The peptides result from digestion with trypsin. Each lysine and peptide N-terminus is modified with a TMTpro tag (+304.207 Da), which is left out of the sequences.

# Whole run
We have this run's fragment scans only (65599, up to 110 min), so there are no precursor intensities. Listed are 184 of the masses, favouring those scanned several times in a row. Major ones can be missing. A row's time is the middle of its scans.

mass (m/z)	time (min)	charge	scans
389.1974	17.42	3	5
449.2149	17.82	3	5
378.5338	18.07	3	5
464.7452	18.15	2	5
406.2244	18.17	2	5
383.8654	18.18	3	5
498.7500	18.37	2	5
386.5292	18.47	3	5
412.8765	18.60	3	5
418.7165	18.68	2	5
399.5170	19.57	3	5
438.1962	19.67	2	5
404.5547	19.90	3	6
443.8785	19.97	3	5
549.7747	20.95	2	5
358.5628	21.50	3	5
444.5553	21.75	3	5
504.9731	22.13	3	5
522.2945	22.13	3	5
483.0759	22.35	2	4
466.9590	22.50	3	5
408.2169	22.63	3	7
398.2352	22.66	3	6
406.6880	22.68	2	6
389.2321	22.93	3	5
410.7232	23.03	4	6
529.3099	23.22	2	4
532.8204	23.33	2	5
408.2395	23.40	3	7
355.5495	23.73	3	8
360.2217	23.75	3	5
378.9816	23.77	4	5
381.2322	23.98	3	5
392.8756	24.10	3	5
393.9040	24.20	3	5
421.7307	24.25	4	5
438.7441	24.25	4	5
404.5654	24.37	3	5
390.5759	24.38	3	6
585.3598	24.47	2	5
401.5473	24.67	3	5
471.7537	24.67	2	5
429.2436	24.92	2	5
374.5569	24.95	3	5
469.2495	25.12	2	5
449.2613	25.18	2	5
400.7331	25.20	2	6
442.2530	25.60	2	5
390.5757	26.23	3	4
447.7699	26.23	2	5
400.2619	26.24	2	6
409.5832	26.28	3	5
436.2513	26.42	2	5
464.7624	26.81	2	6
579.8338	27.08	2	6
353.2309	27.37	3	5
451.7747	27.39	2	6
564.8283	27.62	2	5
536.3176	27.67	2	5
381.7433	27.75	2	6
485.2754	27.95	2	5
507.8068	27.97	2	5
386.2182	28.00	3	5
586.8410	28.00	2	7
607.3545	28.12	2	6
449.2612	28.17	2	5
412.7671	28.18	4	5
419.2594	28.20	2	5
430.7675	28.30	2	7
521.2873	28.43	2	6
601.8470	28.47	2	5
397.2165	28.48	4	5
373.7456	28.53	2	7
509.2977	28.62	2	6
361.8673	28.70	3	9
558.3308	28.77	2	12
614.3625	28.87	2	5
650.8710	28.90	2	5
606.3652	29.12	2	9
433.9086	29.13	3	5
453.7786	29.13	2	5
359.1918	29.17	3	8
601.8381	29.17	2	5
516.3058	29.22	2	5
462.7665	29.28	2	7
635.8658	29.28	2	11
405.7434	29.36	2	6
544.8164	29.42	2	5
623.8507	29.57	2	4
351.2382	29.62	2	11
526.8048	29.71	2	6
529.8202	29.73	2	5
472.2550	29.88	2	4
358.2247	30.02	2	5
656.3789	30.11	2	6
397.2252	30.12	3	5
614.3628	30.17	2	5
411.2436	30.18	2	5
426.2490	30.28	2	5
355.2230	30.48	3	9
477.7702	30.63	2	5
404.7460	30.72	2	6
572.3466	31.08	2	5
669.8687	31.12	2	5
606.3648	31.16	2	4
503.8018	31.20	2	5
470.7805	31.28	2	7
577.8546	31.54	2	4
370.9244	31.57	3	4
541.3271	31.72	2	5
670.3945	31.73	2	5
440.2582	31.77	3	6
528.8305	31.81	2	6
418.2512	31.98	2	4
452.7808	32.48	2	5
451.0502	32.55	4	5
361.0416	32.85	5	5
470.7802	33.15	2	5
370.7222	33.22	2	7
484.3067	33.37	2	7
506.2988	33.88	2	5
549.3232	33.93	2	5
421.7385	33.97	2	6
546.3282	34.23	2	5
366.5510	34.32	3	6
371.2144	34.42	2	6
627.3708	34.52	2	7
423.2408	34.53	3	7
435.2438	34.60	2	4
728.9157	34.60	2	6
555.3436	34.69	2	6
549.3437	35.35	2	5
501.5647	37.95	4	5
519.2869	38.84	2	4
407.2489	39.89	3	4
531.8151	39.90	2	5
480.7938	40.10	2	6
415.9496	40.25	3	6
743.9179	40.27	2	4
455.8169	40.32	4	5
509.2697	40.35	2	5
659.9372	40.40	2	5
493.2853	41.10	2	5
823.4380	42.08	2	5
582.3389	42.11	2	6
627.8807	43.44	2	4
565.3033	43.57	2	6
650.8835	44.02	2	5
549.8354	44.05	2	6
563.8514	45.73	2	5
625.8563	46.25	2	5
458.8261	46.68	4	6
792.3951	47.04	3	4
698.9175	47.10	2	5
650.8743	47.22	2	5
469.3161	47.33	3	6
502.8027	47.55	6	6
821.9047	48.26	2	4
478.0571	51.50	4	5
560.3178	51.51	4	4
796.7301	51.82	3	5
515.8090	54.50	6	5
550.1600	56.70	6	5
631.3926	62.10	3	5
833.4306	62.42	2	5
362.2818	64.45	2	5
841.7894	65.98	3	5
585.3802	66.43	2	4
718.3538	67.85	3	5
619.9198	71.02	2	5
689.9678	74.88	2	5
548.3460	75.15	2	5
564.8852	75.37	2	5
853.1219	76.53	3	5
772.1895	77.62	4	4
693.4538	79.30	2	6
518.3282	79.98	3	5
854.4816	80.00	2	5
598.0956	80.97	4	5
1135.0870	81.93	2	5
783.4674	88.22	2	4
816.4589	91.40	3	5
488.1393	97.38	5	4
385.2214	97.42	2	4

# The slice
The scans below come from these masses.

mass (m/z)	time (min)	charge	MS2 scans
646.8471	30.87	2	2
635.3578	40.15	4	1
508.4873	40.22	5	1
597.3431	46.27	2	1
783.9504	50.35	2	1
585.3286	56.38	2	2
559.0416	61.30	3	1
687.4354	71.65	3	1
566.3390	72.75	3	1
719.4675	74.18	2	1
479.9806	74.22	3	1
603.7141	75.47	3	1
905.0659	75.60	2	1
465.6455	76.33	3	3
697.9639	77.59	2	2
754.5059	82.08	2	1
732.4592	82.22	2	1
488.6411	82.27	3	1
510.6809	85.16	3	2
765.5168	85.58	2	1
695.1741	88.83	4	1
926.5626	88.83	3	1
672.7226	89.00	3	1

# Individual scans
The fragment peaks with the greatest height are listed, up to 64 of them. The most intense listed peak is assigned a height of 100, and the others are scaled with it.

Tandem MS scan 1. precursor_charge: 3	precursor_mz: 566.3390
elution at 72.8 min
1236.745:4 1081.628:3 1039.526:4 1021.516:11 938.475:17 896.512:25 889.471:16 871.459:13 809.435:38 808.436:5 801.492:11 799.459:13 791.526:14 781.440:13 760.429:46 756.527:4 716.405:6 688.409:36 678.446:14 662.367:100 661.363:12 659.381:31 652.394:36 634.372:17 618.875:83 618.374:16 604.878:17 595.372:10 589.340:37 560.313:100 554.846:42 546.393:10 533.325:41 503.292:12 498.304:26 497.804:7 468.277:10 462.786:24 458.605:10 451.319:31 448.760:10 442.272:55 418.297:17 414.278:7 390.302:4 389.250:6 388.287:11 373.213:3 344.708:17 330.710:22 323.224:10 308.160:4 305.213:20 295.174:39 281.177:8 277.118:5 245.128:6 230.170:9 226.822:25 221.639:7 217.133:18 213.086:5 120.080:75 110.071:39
Identified fragments:
120.080: Imm-F
442.272: b1
295.174: b2^2
110.071: Imm-H
589.340: b2
652.394: y3
688.409: b3
451.319: y1
896.512: y5
305.213: cleaved tag
344.708: b3^2
799.459: y4
801.492: b4
448.760: y5^2
414.278: a1
221.639: b1^2
Interpretation: HFVIPFSNK
ID confidence: very high

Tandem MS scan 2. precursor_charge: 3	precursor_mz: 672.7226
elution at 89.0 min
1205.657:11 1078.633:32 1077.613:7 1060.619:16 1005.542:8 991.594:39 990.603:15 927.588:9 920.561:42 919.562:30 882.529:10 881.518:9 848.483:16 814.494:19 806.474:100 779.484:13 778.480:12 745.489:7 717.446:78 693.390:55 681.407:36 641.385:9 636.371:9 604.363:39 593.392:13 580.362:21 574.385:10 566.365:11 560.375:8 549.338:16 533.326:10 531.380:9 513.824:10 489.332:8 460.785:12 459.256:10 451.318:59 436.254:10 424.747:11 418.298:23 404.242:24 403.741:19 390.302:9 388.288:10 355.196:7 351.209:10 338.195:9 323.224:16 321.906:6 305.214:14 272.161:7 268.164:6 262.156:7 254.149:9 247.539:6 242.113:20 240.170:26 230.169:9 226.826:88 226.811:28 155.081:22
Identified fragments:
717.446: b4
451.318: y1
604.363: b3
681.407: y3
418.298: b1
580.362: y2
848.483: b5
305.214: cleaved tag
882.529: y5 M+1
533.326: b2
881.518: y5
390.302: a1
Interpretation: IDAIMSSLSITEK
ID confidence: very high

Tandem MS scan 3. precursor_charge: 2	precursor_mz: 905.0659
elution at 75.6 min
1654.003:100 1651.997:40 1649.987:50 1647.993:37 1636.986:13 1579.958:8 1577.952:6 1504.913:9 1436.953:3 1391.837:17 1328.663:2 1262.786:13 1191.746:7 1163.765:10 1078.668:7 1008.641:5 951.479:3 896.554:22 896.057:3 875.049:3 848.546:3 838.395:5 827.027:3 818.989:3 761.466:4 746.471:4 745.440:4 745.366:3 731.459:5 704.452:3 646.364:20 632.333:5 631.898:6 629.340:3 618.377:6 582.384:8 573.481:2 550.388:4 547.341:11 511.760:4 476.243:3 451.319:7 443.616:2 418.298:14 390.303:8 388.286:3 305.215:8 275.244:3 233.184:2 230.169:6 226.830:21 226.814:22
Identified fragments:
896.554: precursor-NH3^2
646.364: y6
1391.837: y10
418.298: b1
1262.786: y9
547.341: b2
1163.765: b5
1504.913: b9-NH3
390.303: a1
582.384: b5^2
305.215: cleaved tag
1078.668: y7
1191.746: y8
618.377: b3
631.898: y9^2
731.459: b4
761.466: b9^2
746.471: internal EALK
704.452: b7^2
629.340: y6-NH3
896.057: precursor-H2O^2
Interpretation: IEALKPFGGIR
ID confidence: very high

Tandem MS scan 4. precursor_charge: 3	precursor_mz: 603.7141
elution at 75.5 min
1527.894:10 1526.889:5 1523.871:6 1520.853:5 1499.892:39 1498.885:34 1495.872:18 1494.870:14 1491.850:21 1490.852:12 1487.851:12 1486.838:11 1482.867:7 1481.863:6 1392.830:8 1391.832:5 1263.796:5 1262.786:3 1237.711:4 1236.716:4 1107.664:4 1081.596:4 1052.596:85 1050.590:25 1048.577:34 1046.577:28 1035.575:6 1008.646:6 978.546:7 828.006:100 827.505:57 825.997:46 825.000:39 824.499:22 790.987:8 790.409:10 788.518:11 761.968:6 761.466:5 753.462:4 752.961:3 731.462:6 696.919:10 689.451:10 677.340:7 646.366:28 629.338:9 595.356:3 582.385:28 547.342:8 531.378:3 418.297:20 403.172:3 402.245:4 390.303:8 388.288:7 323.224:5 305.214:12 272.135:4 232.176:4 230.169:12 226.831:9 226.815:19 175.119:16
The same neutral mass as scan 3, in a different charge state and at about the same time. Shared peaks include that scan's b1, b2, b4, b5^2, b9^2, y6, y9 and y10.
Identified fragments:
582.385: b5^2
646.366: y6
418.297: b1
175.119: y1
305.214: cleaved tag
629.338: y6-NH3
390.303: a1
547.342: b2
731.462: b4
761.968: b9^2 M+1
761.466: b9^2
1263.796: y9 M+1
1391.832: y10
402.245: y4
1262.786: y9
Interpretation: IEALKPFGGIR
ID confidence: high

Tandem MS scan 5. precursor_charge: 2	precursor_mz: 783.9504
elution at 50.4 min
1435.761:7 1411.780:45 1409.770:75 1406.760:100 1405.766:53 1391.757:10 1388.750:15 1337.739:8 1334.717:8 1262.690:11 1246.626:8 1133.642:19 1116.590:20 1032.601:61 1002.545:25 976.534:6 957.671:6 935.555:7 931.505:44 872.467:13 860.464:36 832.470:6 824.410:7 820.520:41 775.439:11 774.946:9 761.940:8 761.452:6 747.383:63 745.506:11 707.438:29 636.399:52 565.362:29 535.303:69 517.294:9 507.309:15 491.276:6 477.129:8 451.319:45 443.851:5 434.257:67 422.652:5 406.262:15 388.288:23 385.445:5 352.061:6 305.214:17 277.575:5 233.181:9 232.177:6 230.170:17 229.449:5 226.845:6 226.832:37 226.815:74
Identified fragments:
535.303: b2
434.257: b1
747.383: b4
1032.601: y7
636.399: y3
451.319: y1
931.505: b6
820.520: y5
860.464: b5
707.438: y4
565.362: y2
1002.545: b7
1116.590: b8
1133.642: y8
305.214: cleaved tag
406.262: a1
507.309: a2
775.439: precursor-NH3^2
774.946: precursor-H2O^2
517.294: b2-H2O
935.555: y6
832.470: a5
Interpretation: ETPDLAANK
ID confidence: very high

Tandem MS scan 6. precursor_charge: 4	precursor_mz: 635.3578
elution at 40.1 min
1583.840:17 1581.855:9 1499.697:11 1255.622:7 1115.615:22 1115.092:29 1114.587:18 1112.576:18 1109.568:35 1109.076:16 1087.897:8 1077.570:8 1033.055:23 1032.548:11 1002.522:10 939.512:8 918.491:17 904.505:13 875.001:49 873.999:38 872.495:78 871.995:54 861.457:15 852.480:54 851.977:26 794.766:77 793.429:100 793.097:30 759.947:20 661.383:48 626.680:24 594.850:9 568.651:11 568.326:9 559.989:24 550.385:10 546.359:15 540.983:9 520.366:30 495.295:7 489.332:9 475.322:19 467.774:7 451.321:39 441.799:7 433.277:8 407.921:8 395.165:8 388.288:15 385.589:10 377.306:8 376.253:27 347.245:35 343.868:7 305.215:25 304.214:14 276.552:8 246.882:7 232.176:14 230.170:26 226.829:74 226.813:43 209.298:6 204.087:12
Identified fragments:
661.383: b4
451.321: y1
347.245: y3^3
520.366: y3^2
376.253: b1
305.215: cleaved tag
559.989: y9^3
626.680: y11^3
1033.055: y13^2 M+1
475.322: b2
918.491: b7
861.457: b6
546.359: b3
304.214: y2^2
1032.548: y13^2
1499.697: b12
385.589: y4^3
540.983: y8^3
395.165: internal AEGH
939.512: y11^2
495.295: y7^3
1255.622: b10
Interpretation: AVADAEGHAEEDKRK
ID confidence: very high

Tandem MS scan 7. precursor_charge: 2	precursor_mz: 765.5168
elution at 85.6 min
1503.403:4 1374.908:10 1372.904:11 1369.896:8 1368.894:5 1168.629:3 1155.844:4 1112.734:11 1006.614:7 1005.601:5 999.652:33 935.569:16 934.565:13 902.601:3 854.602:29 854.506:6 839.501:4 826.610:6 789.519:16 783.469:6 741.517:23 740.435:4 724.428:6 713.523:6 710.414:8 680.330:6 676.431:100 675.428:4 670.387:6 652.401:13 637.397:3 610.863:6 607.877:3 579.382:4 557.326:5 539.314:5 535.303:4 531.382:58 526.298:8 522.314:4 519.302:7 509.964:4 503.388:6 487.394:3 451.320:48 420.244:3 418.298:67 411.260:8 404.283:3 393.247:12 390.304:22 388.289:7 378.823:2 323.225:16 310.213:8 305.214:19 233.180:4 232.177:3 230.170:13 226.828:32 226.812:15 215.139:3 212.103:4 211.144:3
Identified fragments:
676.431: y3
418.298: b1
531.382: b2
451.320: y1
999.652: y6
854.602: b5
741.517: b4
390.304: a1
305.214: cleaved tag
789.519: y4
1112.734: y7
713.523: a4
826.610: a5
503.388: a2
579.382: y2
211.144: internal LP
902.601: y5
Interpretation: ILPLLPQK
ID confidence: very high

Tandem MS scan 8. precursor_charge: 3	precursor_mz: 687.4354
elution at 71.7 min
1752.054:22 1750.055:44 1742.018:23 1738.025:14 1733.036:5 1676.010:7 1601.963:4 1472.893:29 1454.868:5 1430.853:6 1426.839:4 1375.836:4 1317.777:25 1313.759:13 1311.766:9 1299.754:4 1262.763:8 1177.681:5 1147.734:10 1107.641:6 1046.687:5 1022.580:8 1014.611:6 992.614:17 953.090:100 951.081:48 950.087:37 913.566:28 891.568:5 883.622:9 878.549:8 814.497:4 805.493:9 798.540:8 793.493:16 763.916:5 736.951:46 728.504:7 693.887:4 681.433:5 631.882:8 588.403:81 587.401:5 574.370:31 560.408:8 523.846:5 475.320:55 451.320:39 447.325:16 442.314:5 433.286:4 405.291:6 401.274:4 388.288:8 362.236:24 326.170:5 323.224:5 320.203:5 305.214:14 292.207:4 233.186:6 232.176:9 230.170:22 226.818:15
Identified fragments:
588.403: b3
475.320: b2
736.951: y7^2
451.320: y1
574.370: y4^2
1472.893: y7
913.566: b6
362.236: b1
447.325: a2
793.493: y8^2
305.214: cleaved tag
1147.734: y4
805.493: b9^2
883.622: y2
560.408: a3
798.540: b5
631.882: y5^2
1262.763: y5
1022.580: internal PIDTYK
1014.611: b7
326.170: internal PID
681.433: precursor-H2O^3
1046.687: y3
523.846: y3^2
1177.681: b8
442.314: y2^2
1375.836: y6
Interpretation: GILPIDTYKK
ID confidence: very high

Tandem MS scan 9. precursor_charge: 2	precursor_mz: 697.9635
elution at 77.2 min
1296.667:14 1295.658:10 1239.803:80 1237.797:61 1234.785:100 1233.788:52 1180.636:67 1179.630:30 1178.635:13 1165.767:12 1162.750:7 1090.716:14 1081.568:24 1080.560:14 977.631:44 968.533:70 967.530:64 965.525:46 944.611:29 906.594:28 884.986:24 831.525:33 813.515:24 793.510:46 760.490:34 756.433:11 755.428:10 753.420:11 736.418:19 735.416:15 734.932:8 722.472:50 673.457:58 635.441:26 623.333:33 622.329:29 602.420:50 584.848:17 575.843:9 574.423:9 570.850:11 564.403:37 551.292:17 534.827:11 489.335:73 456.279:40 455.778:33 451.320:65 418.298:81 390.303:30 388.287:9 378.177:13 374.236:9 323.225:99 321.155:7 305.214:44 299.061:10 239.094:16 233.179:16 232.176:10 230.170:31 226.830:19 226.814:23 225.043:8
Identified fragments:
418.298: b1
489.335: b2
451.320: y1
673.457: b4
602.420: b3
722.472: y4
793.510: y5
305.214: cleaved tag
977.631: y7
564.403: y2
760.490: b5
831.525: b6
390.303: a1
944.611: b7
906.594: y6
635.441: y3
813.515: b6-H2O
574.423: a3
Interpretation: LALASALK
ID confidence: very high

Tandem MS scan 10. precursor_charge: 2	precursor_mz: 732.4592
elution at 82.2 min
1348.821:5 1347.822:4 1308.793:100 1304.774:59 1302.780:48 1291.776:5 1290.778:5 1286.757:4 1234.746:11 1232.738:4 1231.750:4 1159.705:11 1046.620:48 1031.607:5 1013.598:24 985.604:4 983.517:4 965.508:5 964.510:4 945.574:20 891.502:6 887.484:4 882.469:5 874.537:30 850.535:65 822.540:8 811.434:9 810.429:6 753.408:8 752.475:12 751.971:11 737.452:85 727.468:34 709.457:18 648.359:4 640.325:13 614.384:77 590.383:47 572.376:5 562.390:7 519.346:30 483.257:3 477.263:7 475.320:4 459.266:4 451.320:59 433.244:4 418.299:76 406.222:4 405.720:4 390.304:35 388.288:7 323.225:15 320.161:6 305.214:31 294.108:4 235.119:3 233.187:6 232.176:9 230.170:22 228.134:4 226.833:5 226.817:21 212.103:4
Identified fragments:
737.452: b4
614.384: y2
418.299: b1
850.535: b5
451.320: y1
1046.620: y6
590.383: b3
390.304: a1
727.468: y3
305.214: cleaved tag
519.346: b2
874.537: y4
1013.598: b6
945.574: y5
709.457: y3-H2O
822.540: a5
562.390: a3
320.161: internal TAF
572.376: b3-H2O
985.604: a6
433.244: internal TAFI
Interpretation: ITAFIYK
ID confidence: very high

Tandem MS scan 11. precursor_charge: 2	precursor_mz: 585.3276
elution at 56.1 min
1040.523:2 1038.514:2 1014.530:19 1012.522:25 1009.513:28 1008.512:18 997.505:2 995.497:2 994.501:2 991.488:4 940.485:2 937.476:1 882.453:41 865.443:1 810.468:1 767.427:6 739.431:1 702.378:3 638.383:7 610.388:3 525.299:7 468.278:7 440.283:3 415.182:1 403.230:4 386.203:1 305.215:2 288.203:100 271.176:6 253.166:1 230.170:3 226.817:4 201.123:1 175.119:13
Identified fragments:
288.203: y2
882.453: b5
175.119: y1
525.299: b2
638.383: b3
468.278: b1
767.427: b4
271.176: y2-NH3
403.230: y3
702.378: y6
610.388: a3
440.283: a1
305.215: cleaved tag
415.182: internal GIED
739.431: a4
386.203: y3-NH3
Interpretation: YGIEDIR
ID confidence: very high

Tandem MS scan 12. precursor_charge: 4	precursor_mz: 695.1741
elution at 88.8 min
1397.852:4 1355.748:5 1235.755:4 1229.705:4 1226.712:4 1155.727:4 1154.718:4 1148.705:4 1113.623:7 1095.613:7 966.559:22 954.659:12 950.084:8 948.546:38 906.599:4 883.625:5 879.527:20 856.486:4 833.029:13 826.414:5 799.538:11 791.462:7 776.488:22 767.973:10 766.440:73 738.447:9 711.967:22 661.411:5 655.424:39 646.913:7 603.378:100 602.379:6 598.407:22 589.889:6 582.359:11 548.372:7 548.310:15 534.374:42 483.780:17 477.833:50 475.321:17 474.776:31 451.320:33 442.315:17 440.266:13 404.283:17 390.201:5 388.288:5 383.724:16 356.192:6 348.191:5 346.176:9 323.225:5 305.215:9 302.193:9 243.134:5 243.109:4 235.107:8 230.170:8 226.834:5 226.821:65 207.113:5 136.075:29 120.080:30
Identified fragments:
603.378: b3
766.440: b4
477.833: y3^2
534.374: y4^2
655.424: y6^2
948.546: b6-H2O
451.320: y1
120.080: Imm-F
136.075: Imm-Y
776.488: y8^2
711.967: y7^2
966.559: b6
598.407: y5^2
879.527: b5
442.315: y2^2
404.283: b1
475.321: b2
833.029: y9^2
954.659: y3
767.973: y8-NH3^2
305.215: cleaved tag
738.447: a4
950.084: y11^2
235.107: internal SF
1095.613: b7-H2O
1113.623: b7
646.913: y6-NH3^2
356.192: internal LNQ
589.889: y5-NH3^2
243.134: internal LE
1355.748: b9
883.625: y2
207.113: internal SF-CO
390.201: internal FLE
348.191: internal ISF
1226.712: b8
243.109: internal NQ
Interpretation: VAQYISFLELNQIAKK
ID confidence: very high

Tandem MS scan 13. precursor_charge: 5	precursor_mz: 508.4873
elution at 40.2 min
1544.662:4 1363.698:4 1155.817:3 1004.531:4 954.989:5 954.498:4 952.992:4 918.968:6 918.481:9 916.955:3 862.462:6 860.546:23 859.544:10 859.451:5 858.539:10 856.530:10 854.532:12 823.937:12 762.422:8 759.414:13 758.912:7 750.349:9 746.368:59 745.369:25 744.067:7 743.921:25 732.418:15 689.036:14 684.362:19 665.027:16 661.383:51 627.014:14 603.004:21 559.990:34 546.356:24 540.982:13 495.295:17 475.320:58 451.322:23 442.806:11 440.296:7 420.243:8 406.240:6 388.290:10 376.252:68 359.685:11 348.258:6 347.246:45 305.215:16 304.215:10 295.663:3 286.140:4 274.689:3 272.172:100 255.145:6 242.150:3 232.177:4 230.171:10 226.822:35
The same neutral mass as scan 6, in a different charge state and at about the same time. Shared peaks include that scan's b4, b7, y1, y2^2, y3^3, y7^3, y8^3 and y9^3.
Identified fragments:
376.252: b1
475.320: b2
661.383: b4
347.246: y3^3
559.990: y9^3
546.356: b3
451.322: y1
603.004: y10^3
495.295: y7^3
305.215: cleaved tag
665.027: y12^3
732.418: b5
540.982: y8^3
304.215: y2^2
918.481: b7
750.349: b12^2
348.258: a1
286.140: internal VAD
Interpretation: AVADAEGHAEEDKRK
ID confidence: very high

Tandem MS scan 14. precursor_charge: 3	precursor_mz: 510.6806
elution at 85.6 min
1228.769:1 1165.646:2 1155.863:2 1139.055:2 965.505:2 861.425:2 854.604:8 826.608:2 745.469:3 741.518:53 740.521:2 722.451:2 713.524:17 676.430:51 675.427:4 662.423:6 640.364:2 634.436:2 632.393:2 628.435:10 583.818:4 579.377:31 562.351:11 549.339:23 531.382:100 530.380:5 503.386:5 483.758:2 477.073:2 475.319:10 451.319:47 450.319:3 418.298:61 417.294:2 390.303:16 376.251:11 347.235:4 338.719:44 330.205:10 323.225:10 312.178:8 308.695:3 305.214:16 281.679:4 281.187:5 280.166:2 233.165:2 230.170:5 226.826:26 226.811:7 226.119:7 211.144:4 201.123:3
The same neutral mass as scan 7, in a different charge state and at about the same time. Recurring here: that scan's b1, b2, b4, b5, y1, y2 and y3.
Identified fragments:
531.382: b2
418.298: b1
741.518: b4
676.430: y3
451.319: y1
338.719: y3^2
579.377: y2
549.339: internal PLLPQ
713.524: a4
305.214: cleaved tag
390.303: a1
562.351: y2-NH3
330.205: y3-NH3^2
628.435: b3
854.604: b5
226.119: internal PQ
503.386: a2
211.144: internal LP
281.679: y2-NH3^2
826.608: a5
Interpretation: ILPLLPQK
ID confidence: very high

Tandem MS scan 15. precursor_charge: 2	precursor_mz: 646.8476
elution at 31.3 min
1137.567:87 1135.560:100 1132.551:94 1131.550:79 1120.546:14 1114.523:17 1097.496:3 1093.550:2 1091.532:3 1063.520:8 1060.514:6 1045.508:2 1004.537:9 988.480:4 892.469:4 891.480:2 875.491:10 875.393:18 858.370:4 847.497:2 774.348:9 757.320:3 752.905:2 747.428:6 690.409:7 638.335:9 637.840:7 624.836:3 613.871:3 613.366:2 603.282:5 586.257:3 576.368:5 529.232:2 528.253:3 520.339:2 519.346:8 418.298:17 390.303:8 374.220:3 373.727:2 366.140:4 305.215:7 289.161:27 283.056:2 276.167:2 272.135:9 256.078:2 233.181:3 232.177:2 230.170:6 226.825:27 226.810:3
Identified fragments:
289.161: y2
875.393: y8
418.298: b1
875.491: b6
1004.537: b7
638.335: precursor-NH3^2
272.135: y2-NH3
774.348: y7
390.303: a1
519.346: b2
637.840: precursor-H2O^2
690.409: b4
305.215: cleaved tag
747.428: b5
576.368: b3
603.282: y5
858.370: y8-NH3
757.320: y7-NH3
586.257: y5-NH3
528.253: y4-H2O
529.232: y4-NH3
847.497: a6
Interpretation: LTGNGQENR
ID confidence: very high

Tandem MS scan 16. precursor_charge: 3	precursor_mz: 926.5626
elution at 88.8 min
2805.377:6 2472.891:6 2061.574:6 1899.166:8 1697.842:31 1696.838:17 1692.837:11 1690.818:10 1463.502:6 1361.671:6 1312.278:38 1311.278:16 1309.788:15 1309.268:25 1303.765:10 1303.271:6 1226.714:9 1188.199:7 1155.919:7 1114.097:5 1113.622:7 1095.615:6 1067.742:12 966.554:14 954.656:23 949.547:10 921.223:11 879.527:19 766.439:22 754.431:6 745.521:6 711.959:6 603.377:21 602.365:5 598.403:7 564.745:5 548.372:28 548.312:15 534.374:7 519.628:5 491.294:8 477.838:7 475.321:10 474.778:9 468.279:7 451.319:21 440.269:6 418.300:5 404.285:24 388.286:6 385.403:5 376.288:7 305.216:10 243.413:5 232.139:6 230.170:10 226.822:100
The same neutral mass as scan 12, at another charge and at about the same time. The peaks in common include scan 12's b6, b7, b8, y1, y3, y4^2, y5^2 and y7^2.
Identified fragments:
404.285: b1
954.656: y3
766.439: b4
603.377: b3
451.319: y1
879.527: b5
966.554: b6
1067.742: y4
305.216: cleaved tag
475.321: b2
1226.714: b8
1899.166: y11
376.288: a1
598.403: y5^2
1113.622: b7
534.374: y4^2
711.959: y7^2
1095.615: b7-H2O
Interpretation: VAQYISFLELNQIAKK
ID confidence: very high

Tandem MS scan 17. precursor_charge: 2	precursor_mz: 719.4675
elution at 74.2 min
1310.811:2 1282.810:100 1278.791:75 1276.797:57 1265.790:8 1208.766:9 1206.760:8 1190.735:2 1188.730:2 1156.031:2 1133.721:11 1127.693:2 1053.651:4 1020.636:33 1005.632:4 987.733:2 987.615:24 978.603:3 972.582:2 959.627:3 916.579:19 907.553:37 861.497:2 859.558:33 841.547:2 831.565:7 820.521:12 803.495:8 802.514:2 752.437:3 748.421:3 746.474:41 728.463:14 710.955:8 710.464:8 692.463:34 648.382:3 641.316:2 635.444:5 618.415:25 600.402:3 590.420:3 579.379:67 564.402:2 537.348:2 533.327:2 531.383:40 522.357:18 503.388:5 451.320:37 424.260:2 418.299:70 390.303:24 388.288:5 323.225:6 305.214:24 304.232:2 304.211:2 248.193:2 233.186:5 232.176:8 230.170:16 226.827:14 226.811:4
Identified fragments:
418.299: b1
579.379: y3
746.474: b4
531.383: b2
907.553: y6
451.320: y1
692.463: y4
859.558: b5
1020.636: y7
618.415: b3
305.214: cleaved tag
390.303: a1
987.615: b7
916.579: b6
522.357: y2
728.463: b4-H2O
820.521: y5
803.495: y5-NH3
710.955: precursor-NH3^2
710.464: precursor-H2O^2
831.565: a5
503.388: a2
959.627: a7
600.402: b3-H2O
590.420: a3
841.547: b5-H2O
Interpretation: LLSQLGAK
ID confidence: very high

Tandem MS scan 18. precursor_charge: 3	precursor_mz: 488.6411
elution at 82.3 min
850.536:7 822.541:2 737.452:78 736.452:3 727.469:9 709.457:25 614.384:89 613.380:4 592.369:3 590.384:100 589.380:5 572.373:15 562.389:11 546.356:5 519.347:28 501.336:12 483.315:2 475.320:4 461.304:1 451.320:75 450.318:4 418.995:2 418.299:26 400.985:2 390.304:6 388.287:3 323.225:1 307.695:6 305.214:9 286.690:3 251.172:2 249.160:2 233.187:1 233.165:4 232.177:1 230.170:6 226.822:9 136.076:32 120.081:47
The same neutral mass as scan 10, in a different charge state and at about the same time. Shared peaks include that scan's b1, b2, b3, b4, b5, y1, y2 and y3.
Identified fragments:
590.384: b3
614.384: y2
737.452: b4
451.320: y1
120.081: Imm-F
136.076: Imm-Y
519.347: b2
418.299: b1
709.457: y3-H2O
572.373: b3-H2O
501.336: b2-H2O
562.389: a3
727.469: y3
305.214: cleaved tag
850.536: b5
390.304: a1
307.695: y2^2
822.541: a5
Interpretation: ITAFIYK
ID confidence: very high

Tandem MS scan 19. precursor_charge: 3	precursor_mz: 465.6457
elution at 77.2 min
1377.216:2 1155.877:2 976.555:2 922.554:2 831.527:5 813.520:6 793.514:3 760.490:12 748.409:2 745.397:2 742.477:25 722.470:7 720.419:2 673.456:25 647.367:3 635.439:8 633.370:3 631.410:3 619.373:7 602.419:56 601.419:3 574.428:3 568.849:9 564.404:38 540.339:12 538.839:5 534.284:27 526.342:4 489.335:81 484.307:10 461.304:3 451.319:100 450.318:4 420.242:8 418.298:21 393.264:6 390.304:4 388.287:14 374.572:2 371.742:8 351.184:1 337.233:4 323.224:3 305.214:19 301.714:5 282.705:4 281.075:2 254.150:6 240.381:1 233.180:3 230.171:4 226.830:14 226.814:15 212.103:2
The same neutral mass as scan 9, at another charge and at about the same time. Recurring here: that scan's b4, b5, b6, y1, y2, y3, y4 and y5.
Identified fragments:
451.319: y1
489.335: b2
602.419: b3
564.404: y2
742.477: b5-H2O
673.456: b4
418.298: b1
305.214: cleaved tag
760.490: b5
635.439: y3
722.470: y4
813.520: b6-H2O
831.527: b6
390.304: a1
282.705: y2^2
574.428: a3
793.514: y5
Interpretation: LALASALK
ID confidence: very high

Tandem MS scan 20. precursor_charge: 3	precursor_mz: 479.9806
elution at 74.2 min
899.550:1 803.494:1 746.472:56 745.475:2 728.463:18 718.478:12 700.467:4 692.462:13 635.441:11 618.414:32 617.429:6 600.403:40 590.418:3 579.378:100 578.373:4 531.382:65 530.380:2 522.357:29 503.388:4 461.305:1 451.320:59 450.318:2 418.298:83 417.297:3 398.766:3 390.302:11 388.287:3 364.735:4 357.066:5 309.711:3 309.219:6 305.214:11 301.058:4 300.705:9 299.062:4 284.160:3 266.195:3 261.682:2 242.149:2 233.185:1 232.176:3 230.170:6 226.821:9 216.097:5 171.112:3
The same neutral mass as scan 17, at another charge and at about the same time. Shared peaks include scan 17's b1, b2, b3, b4, y1, y2, y3 and y4.
Identified fragments:
579.378: y3
418.298: b1
531.382: b2
451.320: y1
746.472: b4
600.403: b3-H2O
618.414: b3
522.357: y2
728.463: b4-H2O
692.462: y4
718.478: a4
390.302: a1
305.214: cleaved tag
216.097: internal SQ
503.388: a2
171.112: internal LG
590.418: a3
261.682: y2^2
242.149: internal QL
803.494: y5-NH3
899.550: b6-NH3
Interpretation: LLSQLGAK
ID confidence: very high

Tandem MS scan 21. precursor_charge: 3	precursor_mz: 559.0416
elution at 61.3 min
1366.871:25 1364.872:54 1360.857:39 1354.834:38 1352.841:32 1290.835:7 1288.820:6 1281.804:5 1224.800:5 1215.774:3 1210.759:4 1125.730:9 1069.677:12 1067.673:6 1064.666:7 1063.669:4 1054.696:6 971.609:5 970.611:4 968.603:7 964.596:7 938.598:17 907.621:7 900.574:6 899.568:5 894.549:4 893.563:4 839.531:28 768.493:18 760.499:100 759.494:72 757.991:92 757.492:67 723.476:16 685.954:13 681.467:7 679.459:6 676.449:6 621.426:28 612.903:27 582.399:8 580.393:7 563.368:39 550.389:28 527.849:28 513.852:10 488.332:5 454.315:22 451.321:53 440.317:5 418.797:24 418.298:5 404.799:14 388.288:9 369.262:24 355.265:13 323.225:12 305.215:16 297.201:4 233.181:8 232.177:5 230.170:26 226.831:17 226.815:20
Identified fragments:
451.321: y1
563.368: b5^2
839.531: y5
527.849: b4^2
550.389: y2
621.426: y3
612.903: b6^2
369.262: b1^2
418.797: b2^2
454.315: b3^2
768.493: y4
938.598: y6
305.215: cleaved tag
1125.730: b5
907.621: b3
1054.696: b4
1224.800: b6
Interpretation: KVAFAVK
ID confidence: very high

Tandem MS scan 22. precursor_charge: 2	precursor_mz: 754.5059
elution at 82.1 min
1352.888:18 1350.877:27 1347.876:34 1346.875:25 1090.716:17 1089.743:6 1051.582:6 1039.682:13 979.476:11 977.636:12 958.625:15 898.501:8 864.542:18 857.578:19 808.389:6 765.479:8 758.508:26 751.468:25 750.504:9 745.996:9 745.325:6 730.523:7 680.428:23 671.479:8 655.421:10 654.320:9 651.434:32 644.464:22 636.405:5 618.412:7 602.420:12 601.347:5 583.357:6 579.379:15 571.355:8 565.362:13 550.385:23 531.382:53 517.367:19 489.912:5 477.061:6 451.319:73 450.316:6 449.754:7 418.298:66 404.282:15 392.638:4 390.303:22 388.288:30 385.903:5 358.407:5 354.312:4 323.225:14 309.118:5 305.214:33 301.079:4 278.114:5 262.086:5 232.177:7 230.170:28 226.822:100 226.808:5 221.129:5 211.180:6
Identified fragments:
451.319: y1
418.298: b1
531.382: b2
305.214: cleaved tag
651.434: y3
758.508: b4
550.385: y2
390.303: a1
644.464: b3
857.578: b5
864.542: y5
1090.716: y7
958.625: b6
1039.682: b7-H2O
977.636: y6
750.504: y4
745.996: precursor-NH3^2
Interpretation: ILLNVTVK
ID confidence: very high

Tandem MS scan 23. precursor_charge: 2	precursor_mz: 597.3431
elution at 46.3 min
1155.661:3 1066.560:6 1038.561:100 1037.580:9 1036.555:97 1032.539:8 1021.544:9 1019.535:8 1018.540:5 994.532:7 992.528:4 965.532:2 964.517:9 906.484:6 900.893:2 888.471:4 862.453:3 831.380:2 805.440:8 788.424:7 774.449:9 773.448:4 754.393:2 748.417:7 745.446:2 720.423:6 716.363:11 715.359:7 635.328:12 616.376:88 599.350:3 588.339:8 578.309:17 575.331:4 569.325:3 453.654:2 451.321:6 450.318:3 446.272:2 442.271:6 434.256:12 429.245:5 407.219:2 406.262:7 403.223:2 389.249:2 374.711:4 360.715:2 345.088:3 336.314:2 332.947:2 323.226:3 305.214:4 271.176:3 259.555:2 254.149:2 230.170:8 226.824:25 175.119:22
Identified fragments:
616.376: y6
175.119: y1
578.309: b3
635.328: b4
805.440: b6
588.339: precursor-H2O^2
748.417: b5
406.262: b1
788.424: y8
906.484: b7
720.423: a5
429.245: y4-NH3
888.471: b7-H2O
305.214: cleaved tag
599.350: y6-NH3
271.176: y2-NH3
389.249: y3
446.272: y4
Interpretation: TGDGIGTLR
ID confidence: very high

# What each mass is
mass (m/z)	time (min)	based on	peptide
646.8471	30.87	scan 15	LTGNGQENR
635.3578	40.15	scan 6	AVADAEGHAEEDKRK
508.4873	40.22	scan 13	AVADAEGHAEEDKRK
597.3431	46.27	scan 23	TGDGIGTLR
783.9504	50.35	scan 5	ETPDLAANK
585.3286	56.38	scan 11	YGIEDIR
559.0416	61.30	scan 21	KVAFAVK
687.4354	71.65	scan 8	GILPIDTYKK
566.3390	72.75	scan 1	HFVIPFSNK
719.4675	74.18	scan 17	LLSQLGAK
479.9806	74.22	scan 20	LLSQLGAK
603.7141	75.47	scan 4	IEALKPFGGIR
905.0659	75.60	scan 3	IEALKPFGGIR
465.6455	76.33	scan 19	LALASALK
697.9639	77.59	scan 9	LALASALK
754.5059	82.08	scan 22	ILLNVTVK
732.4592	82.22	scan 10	ITAFIYK
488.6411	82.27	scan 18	ITAFIYK
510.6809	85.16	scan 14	ILPLLPQK
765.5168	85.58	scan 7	ILPLLPQK
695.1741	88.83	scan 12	VAQYISFLELNQIAKK
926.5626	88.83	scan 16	VAQYISFLELNQIAKK
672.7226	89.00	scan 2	IDAIMSSLSITEK